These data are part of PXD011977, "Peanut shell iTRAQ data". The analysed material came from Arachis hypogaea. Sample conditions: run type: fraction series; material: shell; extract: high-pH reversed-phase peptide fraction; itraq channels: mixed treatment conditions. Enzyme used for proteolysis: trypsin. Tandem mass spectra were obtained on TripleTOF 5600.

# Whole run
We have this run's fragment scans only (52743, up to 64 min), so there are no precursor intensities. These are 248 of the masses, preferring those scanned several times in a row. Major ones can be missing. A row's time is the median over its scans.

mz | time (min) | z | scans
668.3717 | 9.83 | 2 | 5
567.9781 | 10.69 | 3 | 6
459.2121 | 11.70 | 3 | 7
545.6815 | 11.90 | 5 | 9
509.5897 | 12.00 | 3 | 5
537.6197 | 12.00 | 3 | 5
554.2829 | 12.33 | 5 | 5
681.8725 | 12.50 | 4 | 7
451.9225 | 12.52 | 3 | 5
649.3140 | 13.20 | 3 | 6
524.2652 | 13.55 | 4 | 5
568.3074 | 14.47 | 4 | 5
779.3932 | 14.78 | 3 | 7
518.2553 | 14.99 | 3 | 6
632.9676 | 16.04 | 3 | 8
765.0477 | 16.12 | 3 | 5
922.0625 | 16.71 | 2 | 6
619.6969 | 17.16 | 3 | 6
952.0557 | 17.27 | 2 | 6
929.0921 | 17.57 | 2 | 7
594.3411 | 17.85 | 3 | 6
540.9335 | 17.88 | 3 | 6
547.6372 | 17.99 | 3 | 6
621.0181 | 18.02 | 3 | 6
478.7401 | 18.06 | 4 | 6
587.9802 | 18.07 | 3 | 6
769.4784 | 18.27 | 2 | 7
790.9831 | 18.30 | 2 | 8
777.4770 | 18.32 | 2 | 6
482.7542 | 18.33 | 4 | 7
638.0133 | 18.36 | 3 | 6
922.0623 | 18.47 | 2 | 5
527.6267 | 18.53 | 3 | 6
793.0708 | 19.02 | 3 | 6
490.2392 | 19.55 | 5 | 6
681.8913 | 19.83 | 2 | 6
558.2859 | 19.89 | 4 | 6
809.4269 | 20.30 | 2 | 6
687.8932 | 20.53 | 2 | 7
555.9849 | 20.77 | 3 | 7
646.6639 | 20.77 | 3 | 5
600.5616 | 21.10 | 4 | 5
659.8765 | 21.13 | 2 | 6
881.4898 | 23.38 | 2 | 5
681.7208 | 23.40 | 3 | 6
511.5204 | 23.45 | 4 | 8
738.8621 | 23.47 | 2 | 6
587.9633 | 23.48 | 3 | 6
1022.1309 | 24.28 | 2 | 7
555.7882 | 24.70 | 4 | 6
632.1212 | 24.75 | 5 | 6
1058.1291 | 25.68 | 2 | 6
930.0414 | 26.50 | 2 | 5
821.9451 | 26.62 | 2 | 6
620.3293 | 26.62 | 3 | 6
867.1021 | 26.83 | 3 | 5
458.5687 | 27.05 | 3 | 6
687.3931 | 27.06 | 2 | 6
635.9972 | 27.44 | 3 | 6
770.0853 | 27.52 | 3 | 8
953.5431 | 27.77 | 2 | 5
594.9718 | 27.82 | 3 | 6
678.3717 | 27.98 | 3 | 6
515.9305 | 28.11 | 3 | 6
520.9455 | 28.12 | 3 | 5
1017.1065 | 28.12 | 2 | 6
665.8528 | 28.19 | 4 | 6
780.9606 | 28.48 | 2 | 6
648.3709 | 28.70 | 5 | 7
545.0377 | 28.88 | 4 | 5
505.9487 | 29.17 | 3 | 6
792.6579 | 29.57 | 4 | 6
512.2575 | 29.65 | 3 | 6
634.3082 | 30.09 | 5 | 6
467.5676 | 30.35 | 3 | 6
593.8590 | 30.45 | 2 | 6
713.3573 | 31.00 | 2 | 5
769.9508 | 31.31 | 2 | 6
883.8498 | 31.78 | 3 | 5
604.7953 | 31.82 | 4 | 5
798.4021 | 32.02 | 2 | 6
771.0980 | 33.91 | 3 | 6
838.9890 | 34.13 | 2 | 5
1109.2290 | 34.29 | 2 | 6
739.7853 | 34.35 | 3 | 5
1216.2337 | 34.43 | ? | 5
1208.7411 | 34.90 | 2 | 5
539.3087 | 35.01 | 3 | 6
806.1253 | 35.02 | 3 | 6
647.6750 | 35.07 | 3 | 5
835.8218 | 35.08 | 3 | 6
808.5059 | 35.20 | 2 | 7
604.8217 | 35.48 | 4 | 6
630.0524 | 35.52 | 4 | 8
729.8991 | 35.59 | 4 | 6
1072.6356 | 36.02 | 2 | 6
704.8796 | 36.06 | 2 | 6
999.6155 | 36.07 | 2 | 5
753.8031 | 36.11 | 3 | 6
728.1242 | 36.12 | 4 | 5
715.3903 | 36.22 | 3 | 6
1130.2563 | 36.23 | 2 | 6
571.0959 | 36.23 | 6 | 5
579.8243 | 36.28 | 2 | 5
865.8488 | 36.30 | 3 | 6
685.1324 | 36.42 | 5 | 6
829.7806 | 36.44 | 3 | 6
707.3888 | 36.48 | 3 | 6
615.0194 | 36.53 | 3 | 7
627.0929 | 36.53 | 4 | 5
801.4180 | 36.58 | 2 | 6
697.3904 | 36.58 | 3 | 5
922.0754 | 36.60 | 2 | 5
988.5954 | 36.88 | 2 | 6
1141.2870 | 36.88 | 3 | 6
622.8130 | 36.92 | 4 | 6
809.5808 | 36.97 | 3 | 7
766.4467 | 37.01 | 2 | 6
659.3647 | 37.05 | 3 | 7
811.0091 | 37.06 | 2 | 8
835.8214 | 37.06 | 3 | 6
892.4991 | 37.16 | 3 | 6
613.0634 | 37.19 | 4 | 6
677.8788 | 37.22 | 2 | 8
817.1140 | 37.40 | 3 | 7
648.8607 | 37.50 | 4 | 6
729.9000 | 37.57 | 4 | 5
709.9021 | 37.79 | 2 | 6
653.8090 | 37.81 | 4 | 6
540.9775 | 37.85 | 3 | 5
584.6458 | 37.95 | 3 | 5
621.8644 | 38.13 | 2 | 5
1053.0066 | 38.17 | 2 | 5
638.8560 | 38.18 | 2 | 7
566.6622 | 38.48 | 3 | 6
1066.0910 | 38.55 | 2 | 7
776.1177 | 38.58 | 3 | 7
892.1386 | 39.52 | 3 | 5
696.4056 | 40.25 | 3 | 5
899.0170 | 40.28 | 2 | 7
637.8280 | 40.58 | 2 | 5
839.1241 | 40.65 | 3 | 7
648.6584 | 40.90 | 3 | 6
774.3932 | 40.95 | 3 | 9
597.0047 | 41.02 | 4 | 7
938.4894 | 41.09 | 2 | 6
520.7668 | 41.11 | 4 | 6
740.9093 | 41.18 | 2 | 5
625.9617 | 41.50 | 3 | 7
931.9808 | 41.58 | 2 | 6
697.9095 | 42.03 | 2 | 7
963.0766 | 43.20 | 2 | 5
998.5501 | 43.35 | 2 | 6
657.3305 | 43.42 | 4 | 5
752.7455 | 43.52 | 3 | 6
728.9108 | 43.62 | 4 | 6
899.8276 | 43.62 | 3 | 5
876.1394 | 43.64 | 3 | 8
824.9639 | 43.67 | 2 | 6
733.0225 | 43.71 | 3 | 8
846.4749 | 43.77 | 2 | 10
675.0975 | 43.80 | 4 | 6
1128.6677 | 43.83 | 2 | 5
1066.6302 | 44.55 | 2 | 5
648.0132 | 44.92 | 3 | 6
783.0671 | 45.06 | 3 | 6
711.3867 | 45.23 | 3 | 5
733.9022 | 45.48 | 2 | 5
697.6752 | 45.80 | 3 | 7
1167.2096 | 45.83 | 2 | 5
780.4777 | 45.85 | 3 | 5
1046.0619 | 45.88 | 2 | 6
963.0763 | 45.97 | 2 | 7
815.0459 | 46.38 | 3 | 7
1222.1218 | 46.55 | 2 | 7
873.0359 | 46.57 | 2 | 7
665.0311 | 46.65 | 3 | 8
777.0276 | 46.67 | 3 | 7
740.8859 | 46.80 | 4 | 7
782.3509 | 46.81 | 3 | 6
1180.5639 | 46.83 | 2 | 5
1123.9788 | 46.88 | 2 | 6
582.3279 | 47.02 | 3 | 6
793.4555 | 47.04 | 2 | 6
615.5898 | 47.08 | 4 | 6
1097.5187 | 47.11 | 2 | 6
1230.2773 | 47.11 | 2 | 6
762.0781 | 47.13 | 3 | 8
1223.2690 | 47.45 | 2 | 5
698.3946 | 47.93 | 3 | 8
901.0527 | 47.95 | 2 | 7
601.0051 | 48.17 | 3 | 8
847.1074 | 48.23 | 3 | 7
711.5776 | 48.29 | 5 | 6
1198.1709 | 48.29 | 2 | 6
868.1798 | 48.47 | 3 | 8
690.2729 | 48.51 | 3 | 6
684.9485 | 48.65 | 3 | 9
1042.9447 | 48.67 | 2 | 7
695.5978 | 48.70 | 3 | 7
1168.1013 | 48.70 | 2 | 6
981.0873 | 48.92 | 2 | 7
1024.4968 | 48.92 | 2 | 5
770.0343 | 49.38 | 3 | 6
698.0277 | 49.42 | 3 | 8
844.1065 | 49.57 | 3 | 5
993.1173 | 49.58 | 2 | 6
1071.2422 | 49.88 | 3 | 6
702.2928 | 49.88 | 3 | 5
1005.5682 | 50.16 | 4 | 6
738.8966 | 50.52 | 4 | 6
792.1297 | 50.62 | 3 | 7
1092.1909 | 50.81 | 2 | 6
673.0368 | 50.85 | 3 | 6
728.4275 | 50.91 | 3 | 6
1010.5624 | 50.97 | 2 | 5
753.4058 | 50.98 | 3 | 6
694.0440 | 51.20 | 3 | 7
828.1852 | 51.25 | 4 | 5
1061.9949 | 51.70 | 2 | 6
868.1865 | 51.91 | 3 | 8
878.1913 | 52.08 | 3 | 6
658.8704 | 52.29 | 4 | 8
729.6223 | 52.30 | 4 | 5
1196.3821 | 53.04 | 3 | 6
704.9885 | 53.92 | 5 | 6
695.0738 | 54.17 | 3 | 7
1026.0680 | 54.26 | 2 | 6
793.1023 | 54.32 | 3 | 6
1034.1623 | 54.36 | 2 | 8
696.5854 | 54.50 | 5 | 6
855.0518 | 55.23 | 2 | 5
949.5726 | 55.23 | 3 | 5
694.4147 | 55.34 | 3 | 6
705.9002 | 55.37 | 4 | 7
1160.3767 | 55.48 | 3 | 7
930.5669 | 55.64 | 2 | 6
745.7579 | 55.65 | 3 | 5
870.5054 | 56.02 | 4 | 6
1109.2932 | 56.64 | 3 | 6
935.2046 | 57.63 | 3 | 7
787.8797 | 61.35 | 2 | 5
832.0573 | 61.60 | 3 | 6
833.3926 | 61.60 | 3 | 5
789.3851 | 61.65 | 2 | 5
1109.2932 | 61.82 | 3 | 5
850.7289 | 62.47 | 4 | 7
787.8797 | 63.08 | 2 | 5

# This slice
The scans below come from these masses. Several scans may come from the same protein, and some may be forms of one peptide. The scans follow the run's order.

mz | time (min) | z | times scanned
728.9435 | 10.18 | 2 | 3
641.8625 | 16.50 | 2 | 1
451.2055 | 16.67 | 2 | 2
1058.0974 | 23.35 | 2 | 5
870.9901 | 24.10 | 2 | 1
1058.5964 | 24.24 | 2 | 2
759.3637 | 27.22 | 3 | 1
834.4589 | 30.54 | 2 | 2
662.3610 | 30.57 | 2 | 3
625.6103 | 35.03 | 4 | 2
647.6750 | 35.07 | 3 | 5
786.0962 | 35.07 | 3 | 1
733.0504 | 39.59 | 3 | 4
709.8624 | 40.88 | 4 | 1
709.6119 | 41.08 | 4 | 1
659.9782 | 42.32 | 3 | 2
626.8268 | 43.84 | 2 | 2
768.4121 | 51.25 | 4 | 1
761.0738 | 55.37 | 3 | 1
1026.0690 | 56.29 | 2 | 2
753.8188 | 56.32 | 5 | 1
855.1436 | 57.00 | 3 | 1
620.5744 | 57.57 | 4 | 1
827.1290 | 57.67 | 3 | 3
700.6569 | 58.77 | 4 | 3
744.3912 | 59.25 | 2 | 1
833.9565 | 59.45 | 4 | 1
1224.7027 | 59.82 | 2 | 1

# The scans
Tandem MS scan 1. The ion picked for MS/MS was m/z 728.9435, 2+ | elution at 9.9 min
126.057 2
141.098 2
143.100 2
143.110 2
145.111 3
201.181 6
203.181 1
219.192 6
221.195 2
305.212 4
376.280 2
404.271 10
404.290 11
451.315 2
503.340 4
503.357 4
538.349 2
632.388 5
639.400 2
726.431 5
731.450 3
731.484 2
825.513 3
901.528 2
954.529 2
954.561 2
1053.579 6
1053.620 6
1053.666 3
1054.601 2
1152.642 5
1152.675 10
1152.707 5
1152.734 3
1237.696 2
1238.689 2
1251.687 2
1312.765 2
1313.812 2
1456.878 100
Assignment: (itraq8)-VVEVSTSK(itraq8) (near certain)
Assigned peaks: 305.212 is whole tag; 376.280 is a1; 451.315 is y1; 503.357 is b2; 538.349 is y2; 632.388 is b3; 639.400 is y3; 726.431 is y4; 731.450 is b4; 825.513 is y5; 901.528 is b6-18; 954.529 is y6; 1053.620 is y7; 1456.878 is precursor

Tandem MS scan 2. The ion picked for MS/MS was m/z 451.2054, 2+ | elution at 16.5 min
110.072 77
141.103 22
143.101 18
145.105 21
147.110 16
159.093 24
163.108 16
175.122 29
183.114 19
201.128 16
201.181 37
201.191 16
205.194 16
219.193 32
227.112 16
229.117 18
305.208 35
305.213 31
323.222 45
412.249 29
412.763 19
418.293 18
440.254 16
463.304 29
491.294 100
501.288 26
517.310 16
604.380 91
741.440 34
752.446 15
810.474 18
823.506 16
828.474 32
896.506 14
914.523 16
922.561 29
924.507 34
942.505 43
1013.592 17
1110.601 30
Assignment: unidentified

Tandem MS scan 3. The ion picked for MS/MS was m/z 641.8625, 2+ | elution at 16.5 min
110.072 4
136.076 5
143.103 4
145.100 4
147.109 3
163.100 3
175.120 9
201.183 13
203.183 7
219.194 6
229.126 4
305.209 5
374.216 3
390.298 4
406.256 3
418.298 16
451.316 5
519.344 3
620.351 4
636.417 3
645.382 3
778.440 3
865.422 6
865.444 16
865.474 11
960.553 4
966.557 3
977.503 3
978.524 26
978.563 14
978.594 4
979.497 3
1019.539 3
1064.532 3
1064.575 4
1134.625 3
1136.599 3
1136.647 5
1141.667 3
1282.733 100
Assignment: (itraq8)-LSGTFVGAAR (near certain)
Assigned peaks: 175.120 is y1; 229.126 is y2-17; 374.216 is y4; 390.298 is a1; 418.298 is b1; 620.351 is y6; 645.382 is b4-18; 865.444 is y9; 966.557 is b7

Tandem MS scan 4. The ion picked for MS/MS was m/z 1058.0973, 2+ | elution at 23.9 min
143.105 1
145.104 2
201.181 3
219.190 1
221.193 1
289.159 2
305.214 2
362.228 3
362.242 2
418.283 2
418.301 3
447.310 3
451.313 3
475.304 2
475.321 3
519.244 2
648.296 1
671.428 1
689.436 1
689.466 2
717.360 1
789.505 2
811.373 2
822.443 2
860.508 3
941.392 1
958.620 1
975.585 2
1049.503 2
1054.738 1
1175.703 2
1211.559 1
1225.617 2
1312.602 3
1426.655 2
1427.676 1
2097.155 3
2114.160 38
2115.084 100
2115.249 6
Assignment: (itraq8)-LIAEESYDTPIQK(itraq8) (very likely)
Assigned peaks: 418.301 is b1; 451.313 is y1; 789.505 is y4; 860.508 is b5; 1225.617 is b8

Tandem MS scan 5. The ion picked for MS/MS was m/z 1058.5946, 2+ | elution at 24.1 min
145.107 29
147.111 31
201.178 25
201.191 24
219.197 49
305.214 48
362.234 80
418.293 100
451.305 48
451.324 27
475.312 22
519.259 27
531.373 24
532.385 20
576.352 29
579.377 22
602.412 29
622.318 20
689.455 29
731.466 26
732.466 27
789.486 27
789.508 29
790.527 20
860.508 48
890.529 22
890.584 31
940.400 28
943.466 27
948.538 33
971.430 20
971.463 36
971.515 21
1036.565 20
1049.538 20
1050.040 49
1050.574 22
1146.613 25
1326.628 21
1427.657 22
Assignment: (itraq8)-LIAEESYDTPIQK(itraq8) as its M+1 isotope (near certain)
Assigned peaks: 305.214 is whole tag; 418.293 is b1; 451.324 is y1; 531.373 is b2; 579.377 is y2; 602.412 is b3; 731.466 is b4; 732.466 is b4 isotope; 789.508 is y4; 860.508 is b5

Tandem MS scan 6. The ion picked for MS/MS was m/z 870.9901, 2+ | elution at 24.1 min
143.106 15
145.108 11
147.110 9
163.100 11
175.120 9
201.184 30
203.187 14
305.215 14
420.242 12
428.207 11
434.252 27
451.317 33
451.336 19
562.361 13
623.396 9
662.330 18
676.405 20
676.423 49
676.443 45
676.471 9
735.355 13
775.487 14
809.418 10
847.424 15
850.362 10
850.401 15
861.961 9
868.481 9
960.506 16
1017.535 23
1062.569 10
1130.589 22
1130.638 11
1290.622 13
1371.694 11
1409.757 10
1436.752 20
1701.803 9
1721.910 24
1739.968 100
Assignment: (itraq8)-EWDDVLNNK(itraq8) (very likely)
Assigned peaks: 434.252 is b1; 451.317 is y1; 735.355 is b3; 850.401 is b4; 861.961 is precursor-18^2; 1290.622 is b8

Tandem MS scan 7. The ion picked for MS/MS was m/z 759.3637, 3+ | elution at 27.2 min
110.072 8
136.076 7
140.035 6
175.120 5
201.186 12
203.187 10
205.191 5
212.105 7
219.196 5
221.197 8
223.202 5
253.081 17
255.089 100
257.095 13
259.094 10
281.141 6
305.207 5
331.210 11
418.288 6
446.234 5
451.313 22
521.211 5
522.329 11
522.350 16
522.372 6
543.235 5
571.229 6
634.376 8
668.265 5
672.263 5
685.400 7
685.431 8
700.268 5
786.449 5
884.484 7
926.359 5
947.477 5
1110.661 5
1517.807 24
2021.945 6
Assignment: unidentified

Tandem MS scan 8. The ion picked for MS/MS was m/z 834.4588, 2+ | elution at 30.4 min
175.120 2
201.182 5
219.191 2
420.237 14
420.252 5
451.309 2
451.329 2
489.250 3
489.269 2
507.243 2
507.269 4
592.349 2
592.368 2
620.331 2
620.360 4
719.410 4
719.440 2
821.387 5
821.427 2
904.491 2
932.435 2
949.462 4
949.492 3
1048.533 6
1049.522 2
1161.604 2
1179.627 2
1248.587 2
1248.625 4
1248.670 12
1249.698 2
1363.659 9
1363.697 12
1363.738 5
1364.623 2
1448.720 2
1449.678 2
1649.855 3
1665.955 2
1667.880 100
Assignment: (itraq8)-DSIVQGFQWGAR (near certain)
Assigned peaks: 175.120 is y1; 420.237 is b1; 489.250 is y4; 489.269 is b2-18; 507.269 is b2; 592.368 is a3; 620.360 is b3; 719.410 is b4; 904.491 is b6; 932.435 is y8-17; 949.462 is y8; 1048.533 is y9; 1161.604 is y10; 1179.627 is b8; 1248.670 is y11; 1667.880 is precursor

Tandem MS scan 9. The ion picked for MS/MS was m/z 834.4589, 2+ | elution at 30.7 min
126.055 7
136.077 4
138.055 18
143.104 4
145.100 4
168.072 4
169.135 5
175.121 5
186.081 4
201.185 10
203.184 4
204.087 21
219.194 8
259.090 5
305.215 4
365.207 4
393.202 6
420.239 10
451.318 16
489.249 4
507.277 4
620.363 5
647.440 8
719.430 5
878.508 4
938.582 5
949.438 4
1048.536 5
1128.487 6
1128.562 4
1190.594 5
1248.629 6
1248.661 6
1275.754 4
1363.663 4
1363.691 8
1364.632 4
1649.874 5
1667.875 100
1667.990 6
Same precursor as scan 8 and at about the same time. Recurring here: scan 8's b1, b2, b3, y1, y9 and y11.
Assignment: (itraq8)-DSIVQGFQWGAR (very likely)
Assigned peaks: 175.121 is y1; 305.215 is whole tag; 420.239 is b1; 507.277 is b2; 620.363 is b3; 719.430 is b4; 1048.536 is y9; 1248.661 is y11

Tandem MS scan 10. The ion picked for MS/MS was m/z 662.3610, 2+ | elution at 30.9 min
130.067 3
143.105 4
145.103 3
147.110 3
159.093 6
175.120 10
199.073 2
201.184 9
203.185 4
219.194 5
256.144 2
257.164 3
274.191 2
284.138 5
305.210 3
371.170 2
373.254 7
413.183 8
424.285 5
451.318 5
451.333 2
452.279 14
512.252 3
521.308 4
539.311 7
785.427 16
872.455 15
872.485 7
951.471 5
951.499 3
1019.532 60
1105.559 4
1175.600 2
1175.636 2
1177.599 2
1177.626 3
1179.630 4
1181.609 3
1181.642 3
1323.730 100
Assignment: (itraq8)-FSPWEVVR (near certain)
Assigned peaks: 159.093 is immonium W; 175.120 is y1; 257.164 is y2-17; 274.191 is y2; 305.210 is whole tag; 371.170 is internal-SPW; 373.254 is y3; 413.183 is internal-PWE; 424.285 is a1; 452.279 is b1; 512.252 is internal-PWEV; 521.308 is b2-18; 539.311 is b2; 785.427 is y6; 872.455 is y7; 951.499 is b5; 1323.730 is precursor

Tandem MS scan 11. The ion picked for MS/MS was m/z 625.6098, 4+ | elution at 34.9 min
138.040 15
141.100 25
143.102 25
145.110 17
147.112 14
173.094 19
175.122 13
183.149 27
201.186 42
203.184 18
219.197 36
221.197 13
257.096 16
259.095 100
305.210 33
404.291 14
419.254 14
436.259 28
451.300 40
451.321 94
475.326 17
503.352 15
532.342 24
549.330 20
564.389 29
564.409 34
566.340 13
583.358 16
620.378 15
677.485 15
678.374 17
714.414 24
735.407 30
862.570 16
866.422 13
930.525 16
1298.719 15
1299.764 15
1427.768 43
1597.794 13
Assignment: (itraq8)-MLADMK(itraq8)EPIGQILK(itraq8) (near certain)
Assigned peaks: 436.259 is b1; 451.321 is y1; 549.330 is b2; 564.409 is y2; 620.378 is b3; 677.485 is y3; 735.407 is b4; 862.570 is y5; 1298.719 is b6; 1427.768 is b7

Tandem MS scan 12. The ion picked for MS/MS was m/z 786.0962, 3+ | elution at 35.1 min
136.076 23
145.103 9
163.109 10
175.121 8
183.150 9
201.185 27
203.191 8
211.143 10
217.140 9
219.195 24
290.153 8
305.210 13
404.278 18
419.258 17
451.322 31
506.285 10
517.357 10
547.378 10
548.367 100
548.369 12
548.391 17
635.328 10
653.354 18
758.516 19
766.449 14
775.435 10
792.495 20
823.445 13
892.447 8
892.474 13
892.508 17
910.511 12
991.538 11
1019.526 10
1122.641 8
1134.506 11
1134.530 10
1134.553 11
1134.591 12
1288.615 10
Assignment: (itraq8)-VLEEEDDPGYLPFPK(itraq8) (near certain)
Assigned peaks: 136.076 is immonium Y; 305.210 is whole tag; 404.278 is b1; 451.322 is y1; 517.357 is b2; 548.369 is y2; 775.435 is b4; 792.495 is y4; 1019.526 is b6; 1134.553 is b7; 1288.615 is b9

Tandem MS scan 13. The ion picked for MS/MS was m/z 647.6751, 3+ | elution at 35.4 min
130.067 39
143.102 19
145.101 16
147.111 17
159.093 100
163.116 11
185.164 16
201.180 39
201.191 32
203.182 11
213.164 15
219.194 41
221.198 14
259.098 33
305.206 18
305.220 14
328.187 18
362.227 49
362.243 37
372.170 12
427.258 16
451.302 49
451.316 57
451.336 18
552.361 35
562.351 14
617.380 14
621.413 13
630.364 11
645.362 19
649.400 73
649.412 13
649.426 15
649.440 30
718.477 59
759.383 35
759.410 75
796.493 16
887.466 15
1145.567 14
Assignment: (itraq8)-GPWNWAEFPTK(itraq8) (near certain)
Assigned peaks: 159.093 is immonium W; 451.316 is y1; 552.361 is y2; 617.380 is a3; 645.362 is b3; 649.412 is y3; 759.410 is b4; 796.493 is y4; 1145.567 is b7

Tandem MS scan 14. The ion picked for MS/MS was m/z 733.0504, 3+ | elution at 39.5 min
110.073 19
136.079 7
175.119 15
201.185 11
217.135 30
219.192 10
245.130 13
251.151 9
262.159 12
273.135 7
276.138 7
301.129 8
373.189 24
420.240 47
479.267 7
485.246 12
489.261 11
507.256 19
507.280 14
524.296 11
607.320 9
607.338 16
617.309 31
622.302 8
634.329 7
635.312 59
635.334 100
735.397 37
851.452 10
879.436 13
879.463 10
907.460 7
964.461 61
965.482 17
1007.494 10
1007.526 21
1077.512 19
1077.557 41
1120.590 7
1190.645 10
Assignment: (itraq8)-DSQPFQIIGGDLHYFR (near certain)
Assigned peaks: 110.073 is immonium H; 175.119 is y1; 217.135 is internal-PF-28; 245.130 is internal-PF; 251.151 is internal-LH; 273.135 is internal-HY-28; 276.138 is internal-FQ; 301.129 is internal-HY; 373.189 is internal-QPF; 420.240 is b1; 485.246 is y3; 489.261 is b2-18; 507.280 is b2; 607.338 is a3; 617.309 is b3-18; 622.302 is y4; 635.334 is b3; 735.397 is y5; 879.463 is b5; 964.461 is y8; 1007.494 is b6; 1077.557 is y9; 1120.590 is b7; 1190.645 is y10

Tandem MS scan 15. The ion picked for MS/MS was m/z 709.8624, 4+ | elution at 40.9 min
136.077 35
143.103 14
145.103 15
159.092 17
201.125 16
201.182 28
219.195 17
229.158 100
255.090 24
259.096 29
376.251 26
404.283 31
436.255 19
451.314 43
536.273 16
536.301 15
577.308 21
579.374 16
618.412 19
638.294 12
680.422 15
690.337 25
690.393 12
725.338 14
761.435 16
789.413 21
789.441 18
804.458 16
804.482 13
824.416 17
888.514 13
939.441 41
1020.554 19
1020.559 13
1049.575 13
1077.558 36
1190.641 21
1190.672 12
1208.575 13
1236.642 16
Assignment: (itraq8)-MSDSVDLSSYAQNLPGWTGAK(itraq8) as its M+1 isotope (toss-up) / (itraq8)-MSDSVDLSSYAQN(deam)LPGWTGAK(itraq8) (long shot) / (itraq8)-MSDSVDLSSYAQ(deam)NLPGWTGAK(itraq8) (long shot)
Either deamidation, or the instrument picked a heavier isotope.
Assigned peaks, assuming the first: 136.077 is immonium Y; 159.092 is immonium W; 436.255 is b1; 451.314 is y1; 579.374 is y3; 680.422 is y4; 725.338 is b4; 824.416 is b5; 939.441 is b6; 1020.559 is y7; 1208.575 is b9-18

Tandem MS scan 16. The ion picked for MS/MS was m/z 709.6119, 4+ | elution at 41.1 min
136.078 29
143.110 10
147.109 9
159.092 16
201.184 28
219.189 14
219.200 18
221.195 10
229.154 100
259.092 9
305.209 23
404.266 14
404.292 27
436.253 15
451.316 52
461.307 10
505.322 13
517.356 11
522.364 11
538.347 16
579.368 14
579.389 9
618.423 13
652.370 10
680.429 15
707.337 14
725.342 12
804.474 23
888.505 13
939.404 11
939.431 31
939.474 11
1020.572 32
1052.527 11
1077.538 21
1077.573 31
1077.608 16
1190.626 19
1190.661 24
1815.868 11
Assignment: (itraq8)-MSDSVDLSSYAQNLPGWTGAK(itraq8) (very likely)
Assigned peaks: 136.078 is immonium Y; 159.092 is immonium W; 436.253 is b1; 451.316 is y1; 505.322 is y2-17; 522.364 is y2; 579.368 is y3; 680.429 is y4; 707.337 is b4-18; 725.342 is b4; 939.431 is b6; 1020.572 is y7; 1052.527 is b7; 1815.868 is b14

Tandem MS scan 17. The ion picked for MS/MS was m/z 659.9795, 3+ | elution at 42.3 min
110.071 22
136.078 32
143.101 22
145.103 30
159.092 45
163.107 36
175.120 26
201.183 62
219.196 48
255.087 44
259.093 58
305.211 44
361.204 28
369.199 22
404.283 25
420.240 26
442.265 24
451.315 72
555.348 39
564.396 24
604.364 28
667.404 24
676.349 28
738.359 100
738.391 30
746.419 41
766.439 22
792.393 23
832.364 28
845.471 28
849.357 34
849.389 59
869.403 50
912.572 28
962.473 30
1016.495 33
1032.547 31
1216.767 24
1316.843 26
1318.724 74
Assignment: (itraq8)-N(deam)GFNMFLGNSTEWR (very likely)
Assigned peaks: 159.092 is immonium W; 175.120 is y1; 361.204 is y2; 420.240 is b1; 738.359 is b4; 832.364 is y7-17; 849.389 is y7; 869.403 is b5; 962.473 is y8; 1016.495 is b6

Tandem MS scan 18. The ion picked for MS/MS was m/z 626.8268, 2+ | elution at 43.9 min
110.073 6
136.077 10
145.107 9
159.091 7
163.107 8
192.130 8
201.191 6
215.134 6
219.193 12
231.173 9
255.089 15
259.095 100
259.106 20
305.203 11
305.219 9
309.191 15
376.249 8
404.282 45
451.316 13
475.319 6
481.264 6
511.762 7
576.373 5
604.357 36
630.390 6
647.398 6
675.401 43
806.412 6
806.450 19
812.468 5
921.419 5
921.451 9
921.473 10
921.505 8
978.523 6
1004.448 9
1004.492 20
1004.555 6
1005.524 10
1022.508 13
Assignment: (itraq8)-VAEAMDTLV (near certain)
Assigned peaks: 231.173 is y2; 404.282 is b1; 475.319 is b2; 576.373 is a3; 604.357 is b3; 675.401 is b4; 806.450 is b5; 921.473 is b6; 1004.492 is b7-18; 1022.508 is b7

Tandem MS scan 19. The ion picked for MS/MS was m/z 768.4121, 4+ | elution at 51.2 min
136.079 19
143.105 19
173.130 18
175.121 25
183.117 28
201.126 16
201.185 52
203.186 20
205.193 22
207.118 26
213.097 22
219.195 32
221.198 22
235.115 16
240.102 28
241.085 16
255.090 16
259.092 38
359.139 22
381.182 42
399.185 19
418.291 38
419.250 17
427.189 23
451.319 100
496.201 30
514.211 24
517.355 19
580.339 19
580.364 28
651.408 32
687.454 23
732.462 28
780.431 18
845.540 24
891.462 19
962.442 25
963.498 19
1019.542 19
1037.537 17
Assignment: (itraq8)-NLSLIM(ox)EEN(deam)GVDIADAELAGLEK(itraq8) as its M+1 isotope (toss-up) / (itraq8)-NLSLIM(ox)EENGVDIADAELAGLEK(itraq8) as its M+2 isotope (long shot)
Either deamidation, or the instrument picked a heavier isotope.
Assigned peaks, assuming the first: 419.250 is b1; 451.319 is y1; 580.364 is y2; 732.462 is b4; 845.540 is b5

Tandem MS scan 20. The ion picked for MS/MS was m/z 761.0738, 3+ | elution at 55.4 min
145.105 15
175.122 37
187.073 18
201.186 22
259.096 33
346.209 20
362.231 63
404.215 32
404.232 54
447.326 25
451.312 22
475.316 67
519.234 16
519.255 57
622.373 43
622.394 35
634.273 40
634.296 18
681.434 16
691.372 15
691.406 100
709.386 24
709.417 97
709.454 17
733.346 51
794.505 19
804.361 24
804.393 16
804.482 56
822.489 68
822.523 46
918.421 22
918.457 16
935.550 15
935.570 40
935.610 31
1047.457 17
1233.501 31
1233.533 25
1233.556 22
Assignment: (itraq8)-GLFSLILGEENAVDDTQR (near certain)
Assigned peaks: 175.122 is y1; 187.073 is internal-GE; 362.231 is b1; 404.232 is y3; 447.326 is a2; 475.316 is b2; 519.255 is y4; 622.394 is b3; 634.273 is y5; 691.406 is b4-18; 709.417 is b4; 733.346 is y6; 794.505 is a5; 804.393 is y7; 804.482 is b5-18; 822.489 is b5; 918.421 is y8; 935.570 is b6; 1047.457 is y9; 1233.533 is y11

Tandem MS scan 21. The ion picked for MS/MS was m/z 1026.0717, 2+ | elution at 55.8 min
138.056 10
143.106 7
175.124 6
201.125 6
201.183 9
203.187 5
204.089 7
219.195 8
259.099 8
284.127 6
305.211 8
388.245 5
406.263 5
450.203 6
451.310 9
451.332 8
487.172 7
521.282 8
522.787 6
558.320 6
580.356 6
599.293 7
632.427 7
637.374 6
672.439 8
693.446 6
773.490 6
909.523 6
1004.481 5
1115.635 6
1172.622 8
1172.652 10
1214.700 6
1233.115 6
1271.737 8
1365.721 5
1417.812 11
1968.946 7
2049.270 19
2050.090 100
Assignment: (itraq8)-TDEWVTNLDLLTGLR as its M+1 isotope (likely)
Assigned peaks: 305.211 is whole tag; 406.263 is b1; 521.282 is b2; 558.320 is y10^2; 672.439 is y6; 1115.635 is y10; 1214.700 is y11; 2050.090 is precursor

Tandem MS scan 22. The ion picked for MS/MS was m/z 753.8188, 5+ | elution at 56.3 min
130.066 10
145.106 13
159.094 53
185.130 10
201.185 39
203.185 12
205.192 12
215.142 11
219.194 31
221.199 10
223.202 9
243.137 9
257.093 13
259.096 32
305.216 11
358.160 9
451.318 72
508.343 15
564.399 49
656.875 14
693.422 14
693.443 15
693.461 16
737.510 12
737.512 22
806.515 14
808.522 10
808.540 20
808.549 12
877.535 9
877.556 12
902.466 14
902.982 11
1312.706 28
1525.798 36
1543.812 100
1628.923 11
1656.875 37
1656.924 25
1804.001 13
Assignment: (itraq8)-K(itraq8)APYEDSSGIFWDNDSLAGLLALELK(itraq8) (very likely)
Assigned peaks: 159.094 is immonium W; 185.130 is internal-LA; 451.318 is y1; 564.399 is y2; 656.875 is b6^2; 693.443 is y3; 737.512 is b1; 806.515 is y4; 808.549 is b2; 877.556 is y5; 1525.798 is b9-18; 1543.812 is b9; 1656.924 is b10; 1804.001 is b11

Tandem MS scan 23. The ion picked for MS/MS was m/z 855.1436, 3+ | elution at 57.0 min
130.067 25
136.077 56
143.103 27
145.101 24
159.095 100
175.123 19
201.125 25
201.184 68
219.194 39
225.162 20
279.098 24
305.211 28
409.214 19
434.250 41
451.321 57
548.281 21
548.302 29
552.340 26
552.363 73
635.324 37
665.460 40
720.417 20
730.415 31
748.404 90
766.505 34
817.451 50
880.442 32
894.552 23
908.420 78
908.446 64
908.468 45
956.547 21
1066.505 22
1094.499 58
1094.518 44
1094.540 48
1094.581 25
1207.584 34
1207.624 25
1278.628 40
Assignment: (itraq8)-ENSLC(cam)WIAYDLQTLTK(itraq8) (near certain)
Assigned peaks: 136.077 is immonium Y; 159.095 is immonium W; 279.098 is internal-YD; 305.211 is whole tag; 434.250 is b1; 451.321 is y1; 548.302 is b2; 552.363 is y2; 635.324 is b3; 665.460 is y3; 720.417 is a4; 730.415 is b4-18; 748.404 is b4; 766.505 is y4; 880.442 is a5; 894.552 is y5; 908.446 is b5; 908.468 is y12^2; 1094.518 is b6; 1207.624 is b7; 1278.628 is b8

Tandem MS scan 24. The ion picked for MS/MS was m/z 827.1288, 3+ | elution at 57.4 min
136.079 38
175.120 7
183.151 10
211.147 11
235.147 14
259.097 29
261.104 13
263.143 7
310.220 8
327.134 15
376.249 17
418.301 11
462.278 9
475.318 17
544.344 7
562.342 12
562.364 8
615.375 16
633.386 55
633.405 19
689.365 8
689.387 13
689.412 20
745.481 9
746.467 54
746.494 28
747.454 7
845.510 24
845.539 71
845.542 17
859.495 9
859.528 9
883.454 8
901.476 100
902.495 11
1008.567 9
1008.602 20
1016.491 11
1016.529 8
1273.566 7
Assignment: (itraq8)-AVSAIVYVVDAADPDNLSISR (near certain)
Assigned peaks: 175.120 is y1; 376.249 is b1; 475.318 is b2; 544.344 is b3-18; 562.342 is b3; 615.375 is b4-18; 633.386 is b4; 689.387 is y6; 746.467 is b5; 845.539 is b6; 883.454 is y8-18; 901.476 is y8; 1008.602 is b7; 1016.491 is y9

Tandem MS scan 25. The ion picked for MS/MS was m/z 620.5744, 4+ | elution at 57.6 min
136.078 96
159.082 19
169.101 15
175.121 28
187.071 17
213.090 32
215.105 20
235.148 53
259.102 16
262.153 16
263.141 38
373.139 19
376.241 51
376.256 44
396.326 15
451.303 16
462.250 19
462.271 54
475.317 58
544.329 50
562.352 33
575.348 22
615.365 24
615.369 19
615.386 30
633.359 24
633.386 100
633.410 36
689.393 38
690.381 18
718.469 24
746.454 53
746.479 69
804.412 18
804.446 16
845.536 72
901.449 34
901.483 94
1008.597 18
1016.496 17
Same neutral mass as scan 24, in a different charge state and at about the same time. The peaks in common include scan 24's b4, b5, b6, b7, y1, y6, y8 and y9.
Assignment: (itraq8)-AVSAIVYVVDAADPDNLSISR (near certain)
Assigned peaks: 136.078 is immonium Y; 175.121 is y1; 187.071 is internal-DA; 262.153 is y2; 263.141 is internal-VY; 376.256 is b1; 462.271 is y4; 475.317 is b2; 544.329 is b3-18; 562.352 is b3; 575.348 is y5; 615.369 is b4-18; 633.386 is b4; 689.393 is y6; 746.479 is b5; 804.412 is y7; 845.536 is b6; 901.483 is y8; 1008.597 is b7; 1016.496 is y9

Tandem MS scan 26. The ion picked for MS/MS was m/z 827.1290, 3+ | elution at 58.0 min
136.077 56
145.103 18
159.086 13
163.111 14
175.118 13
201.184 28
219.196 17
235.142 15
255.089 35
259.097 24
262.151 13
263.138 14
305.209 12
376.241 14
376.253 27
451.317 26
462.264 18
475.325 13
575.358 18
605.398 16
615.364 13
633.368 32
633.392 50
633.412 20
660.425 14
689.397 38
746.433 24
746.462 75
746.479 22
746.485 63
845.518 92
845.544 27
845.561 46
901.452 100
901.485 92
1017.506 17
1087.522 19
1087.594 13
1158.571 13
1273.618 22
Same precursor as scan 24. Shared peaks include scan 24's b1, b2, b4, b5, b6, y1, y6 and y8.
Assignment: (itraq8)-AVSAIVYVVDAADPDNLSISR (near certain)
Assigned peaks: 136.077 is immonium Y; 175.118 is y1; 262.151 is y2; 376.253 is b1; 462.264 is y4; 475.325 is b2; 575.358 is y5; 605.398 is a4; 633.392 is b4; 689.397 is y6; 746.479 is b5; 845.544 is b6; 901.485 is y8; 1087.522 is y10; 1158.571 is y11; 1273.618 is y12

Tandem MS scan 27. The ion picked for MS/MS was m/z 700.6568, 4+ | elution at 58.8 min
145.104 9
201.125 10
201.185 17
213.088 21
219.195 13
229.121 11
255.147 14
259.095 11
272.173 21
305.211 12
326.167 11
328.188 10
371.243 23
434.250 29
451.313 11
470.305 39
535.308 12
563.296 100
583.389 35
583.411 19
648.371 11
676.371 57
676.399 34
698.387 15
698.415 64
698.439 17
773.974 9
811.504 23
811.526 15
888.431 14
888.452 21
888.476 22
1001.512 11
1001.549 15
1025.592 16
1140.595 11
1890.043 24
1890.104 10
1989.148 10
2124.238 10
Assignment: (itraq8)-EEIPDLLK(itraq8)LDDVIDLVVPR (near certain)
Assigned peaks: 255.147 is y2-17; 272.173 is y2; 305.211 is whole tag; 326.167 is internal-IPD; 371.243 is y3; 434.250 is b1; 470.305 is y4; 535.308 is a2; 563.296 is b2; 583.389 is y5; 648.371 is a3; 676.371 is b3; 676.399 is y15^3; 698.415 is y6; 773.974 is b8^2; 811.504 is y7; 888.452 is b5; 1001.549 is b6; 1025.592 is y9; 1890.043 is b11; 1989.148 is b12; 2124.238 is y16

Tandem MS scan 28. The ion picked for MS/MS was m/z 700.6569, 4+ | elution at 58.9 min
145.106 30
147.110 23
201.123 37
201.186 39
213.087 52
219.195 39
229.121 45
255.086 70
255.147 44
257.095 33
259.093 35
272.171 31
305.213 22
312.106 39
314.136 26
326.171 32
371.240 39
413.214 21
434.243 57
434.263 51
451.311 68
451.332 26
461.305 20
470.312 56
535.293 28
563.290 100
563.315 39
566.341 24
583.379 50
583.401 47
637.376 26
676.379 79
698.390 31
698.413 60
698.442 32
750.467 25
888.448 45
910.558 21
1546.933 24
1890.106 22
Same precursor as scan 27 and at about the same time. Recurring here: that scan's b2, b3, b5, y2, y3, y4, y5 and y6.
Assignment: (itraq8)-EEIPDLLK(itraq8)LDDVIDLVVPR (near certain)
Assigned peaks: 255.147 is y2-17; 272.171 is y2; 305.213 is whole tag; 326.171 is internal-IPD; 371.240 is y3; 434.263 is b1; 470.312 is y4; 535.293 is a2; 563.290 is b2; 583.401 is y5; 676.379 is b3; 698.413 is y6; 888.448 is b5; 910.558 is y8; 1546.933 is b8

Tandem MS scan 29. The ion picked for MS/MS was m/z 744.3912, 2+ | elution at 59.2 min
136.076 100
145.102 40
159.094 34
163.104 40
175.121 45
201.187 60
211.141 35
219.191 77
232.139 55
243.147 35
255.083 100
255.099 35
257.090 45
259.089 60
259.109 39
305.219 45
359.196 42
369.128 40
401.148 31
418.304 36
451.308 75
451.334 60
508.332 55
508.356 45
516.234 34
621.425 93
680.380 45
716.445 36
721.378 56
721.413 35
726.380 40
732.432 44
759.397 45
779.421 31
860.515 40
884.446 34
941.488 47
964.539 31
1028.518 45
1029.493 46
Assignment: unassigned

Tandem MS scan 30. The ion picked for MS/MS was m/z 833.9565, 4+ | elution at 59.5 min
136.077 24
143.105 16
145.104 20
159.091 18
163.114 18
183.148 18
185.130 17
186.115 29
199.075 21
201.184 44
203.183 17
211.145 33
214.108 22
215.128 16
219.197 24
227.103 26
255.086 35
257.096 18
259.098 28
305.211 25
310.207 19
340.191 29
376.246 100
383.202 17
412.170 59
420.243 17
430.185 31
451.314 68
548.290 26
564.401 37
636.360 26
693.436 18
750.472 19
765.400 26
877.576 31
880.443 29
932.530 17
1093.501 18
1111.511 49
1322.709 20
Against scan 22, this peptide measures about 432.26 Da lighter. Recurring here: that scan's y1, y2 and y3.
Assignment: (itraq8)-APYEDSSGIFWDNDSLAGLLALELK(itraq8) (very likely)
Assigned peaks: 159.091 is immonium W; 305.211 is whole tag; 376.246 is b1; 451.314 is y1; 564.401 is y2; 636.360 is b3; 693.436 is y3; 765.400 is b4; 1093.501 is b8-18; 1111.511 is b8

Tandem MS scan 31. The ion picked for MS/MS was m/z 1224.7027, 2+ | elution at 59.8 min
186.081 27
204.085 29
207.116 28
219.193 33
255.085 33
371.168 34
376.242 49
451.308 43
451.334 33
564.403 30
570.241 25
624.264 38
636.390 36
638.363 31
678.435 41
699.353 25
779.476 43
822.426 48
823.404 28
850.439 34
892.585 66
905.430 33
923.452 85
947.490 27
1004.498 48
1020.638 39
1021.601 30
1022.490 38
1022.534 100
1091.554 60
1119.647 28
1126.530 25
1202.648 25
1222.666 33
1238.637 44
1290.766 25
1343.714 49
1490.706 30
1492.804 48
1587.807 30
Assignment: none found

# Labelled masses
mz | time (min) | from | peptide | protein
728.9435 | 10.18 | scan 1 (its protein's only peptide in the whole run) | (itraq8)-VVEVSTSK(itraq8) | IF5A (rests on one peptide)
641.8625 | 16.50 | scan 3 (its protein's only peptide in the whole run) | (itraq8)-LSGTFVGAAR | SCD domain-containing protein (A0A445CMA4) (rests on one peptide)
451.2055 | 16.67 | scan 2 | unassigned | -
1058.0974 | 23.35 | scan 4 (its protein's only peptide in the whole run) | (itraq8)-LIAEESYDTPIQK(itraq8) | Protein SGT1 homolog (A0A445CYX8) (rests on one peptide)
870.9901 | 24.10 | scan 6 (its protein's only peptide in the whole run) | (itraq8)-EWDDVLNNK(itraq8) | Protein SIEVE ELEMENT OCCLUSION B (A0A444XQB3) (rests on one peptide)
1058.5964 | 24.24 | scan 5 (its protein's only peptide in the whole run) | (itraq8)-LIAEESYDTPIQK(itraq8) as its M+1 isotope | Protein SGT1 homolog (A0A445CYX8) (rests on one peptide)
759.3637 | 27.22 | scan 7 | unassigned | -
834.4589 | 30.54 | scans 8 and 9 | (itraq8)-DSIVQGFQWGAR | SNU114 homolog (A0A445EN56)
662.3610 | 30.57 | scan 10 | (itraq8)-FSPWEVVR | Alpha-1,4 glucan phosphorylase (A0A445EW60)
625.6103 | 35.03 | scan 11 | (itraq8)-MLADMK(itraq8)EPIGQILK(itraq8) | Delta-1-pyrroline-5-carboxylate synthase (A0A444ZNE3)
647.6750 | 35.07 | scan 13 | (itraq8)-GPWNWAEFPTK(itraq8) | Alpha-1,4 glucan phosphorylase (A0A445EW60)
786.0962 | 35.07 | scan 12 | (itraq8)-VLEEEDDPGYLPFPK(itraq8) | AAA+ ATPase domain-containing protein (A0A444ZZQ0)
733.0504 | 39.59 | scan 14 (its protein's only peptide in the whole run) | (itraq8)-DSQPFQIIGGDLHYFR | Beta-galactosidase (A0A444Y8S4) (rests on one peptide)
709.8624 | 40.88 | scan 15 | (itraq8)-MSDSVDLSSYAQNLPGWTGAK(itraq8) as its M+1 isotope (uncertain) | AAA+ ATPase domain-containing protein (A0A444ZZQ0)
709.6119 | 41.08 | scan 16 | (itraq8)-MSDSVDLSSYAQNLPGWTGAK(itraq8) | AAA+ ATPase domain-containing protein (A0A444ZZQ0)
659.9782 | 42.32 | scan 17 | (itraq8)-N(deam)GFNMFLGNSTEWR | Delta-1-pyrroline-5-carboxylate synthase (A0A444ZNE3)
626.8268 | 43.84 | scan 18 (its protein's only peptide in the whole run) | (itraq8)-VAEAMDTLV | Helicase ATP-binding domain-containing protein (A0A444YWX3) (rests on one peptide)
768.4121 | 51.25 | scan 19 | (itraq8)-NLSLIM(ox)EEN(deam)GVDIADAELAGLEK(itraq8) as its M+1 isotope (only a guess) | Delta-1-pyrroline-5-carboxylate synthase (A0A444ZNE3), if the peptide is right
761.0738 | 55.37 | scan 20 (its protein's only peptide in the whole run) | (itraq8)-GLFSLILGEENAVDDTQR | ER membrane protein complex subunit 3 (A0A445C8C9) (rests on one peptide)
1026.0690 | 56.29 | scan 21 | (itraq8)-TDEWVTNLDLLTGLR as its M+1 isotope (uncertain) | Alpha-1,4 glucan phosphorylase (A0A445EW60), if the peptide is right
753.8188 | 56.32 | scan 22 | (itraq8)-K(itraq8)APYEDSSGIFWDNDSLAGLLALELK(itraq8) | Delta-1-pyrroline-5-carboxylate synthase (A0A444ZNE3)
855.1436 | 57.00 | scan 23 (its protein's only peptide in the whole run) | (itraq8)-ENSLC(cam)WIAYDLQTLTK(itraq8) | Bulb-type lectin domain-containing protein (A0A445CI63) (rests on one peptide)
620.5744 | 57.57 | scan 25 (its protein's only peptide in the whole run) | (itraq8)-AVSAIVYVVDAADPDNLSISR | ADP-ribosylation factor-like protein (A0A444WUB1) (rests on one peptide)
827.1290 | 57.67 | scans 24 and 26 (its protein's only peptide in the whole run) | (itraq8)-AVSAIVYVVDAADPDNLSISR | ADP-ribosylation factor-like protein (A0A444WUB1) (rests on one peptide)
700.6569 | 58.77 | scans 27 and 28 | (itraq8)-EEIPDLLK(itraq8)LDDVIDLVVPR | Delta-1-pyrroline-5-carboxylate synthase (A0A444ZNE3)
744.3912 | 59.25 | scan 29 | unassigned | -
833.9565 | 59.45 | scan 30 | (itraq8)-APYEDSSGIFWDNDSLAGLLALELK(itraq8) | Delta-1-pyrroline-5-carboxylate synthase (A0A444ZNE3)
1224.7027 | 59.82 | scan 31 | unassigned | -

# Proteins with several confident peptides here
- Scans 10 and 13: 2 peptides of Alpha-1,4 glucan phosphorylase (Ahy_A01g004455, A0A445EW60). These scans cover residues 198-205 and 333-343 of its 850 residues. Scan 21 may belong here too.
- Scans 11, 17, 22, 27, 28 and 30: 5 peptides of Delta-1-pyrroline-5-carboxylate synthase (Ahy_B04g072623, A0A444ZNE3). These scans cover residues 7-20, 201-226, 413-426 and 510-528 of its 755 residues. Scan 19 may belong here too.
- Scans 12, 15 and 16: 2 peptides of AAA+ ATPase domain-containing protein (Ahy_B03g064520, A0A444ZZQ0). These scans cover residues 641-661 and 919-933 of its 1021 residues.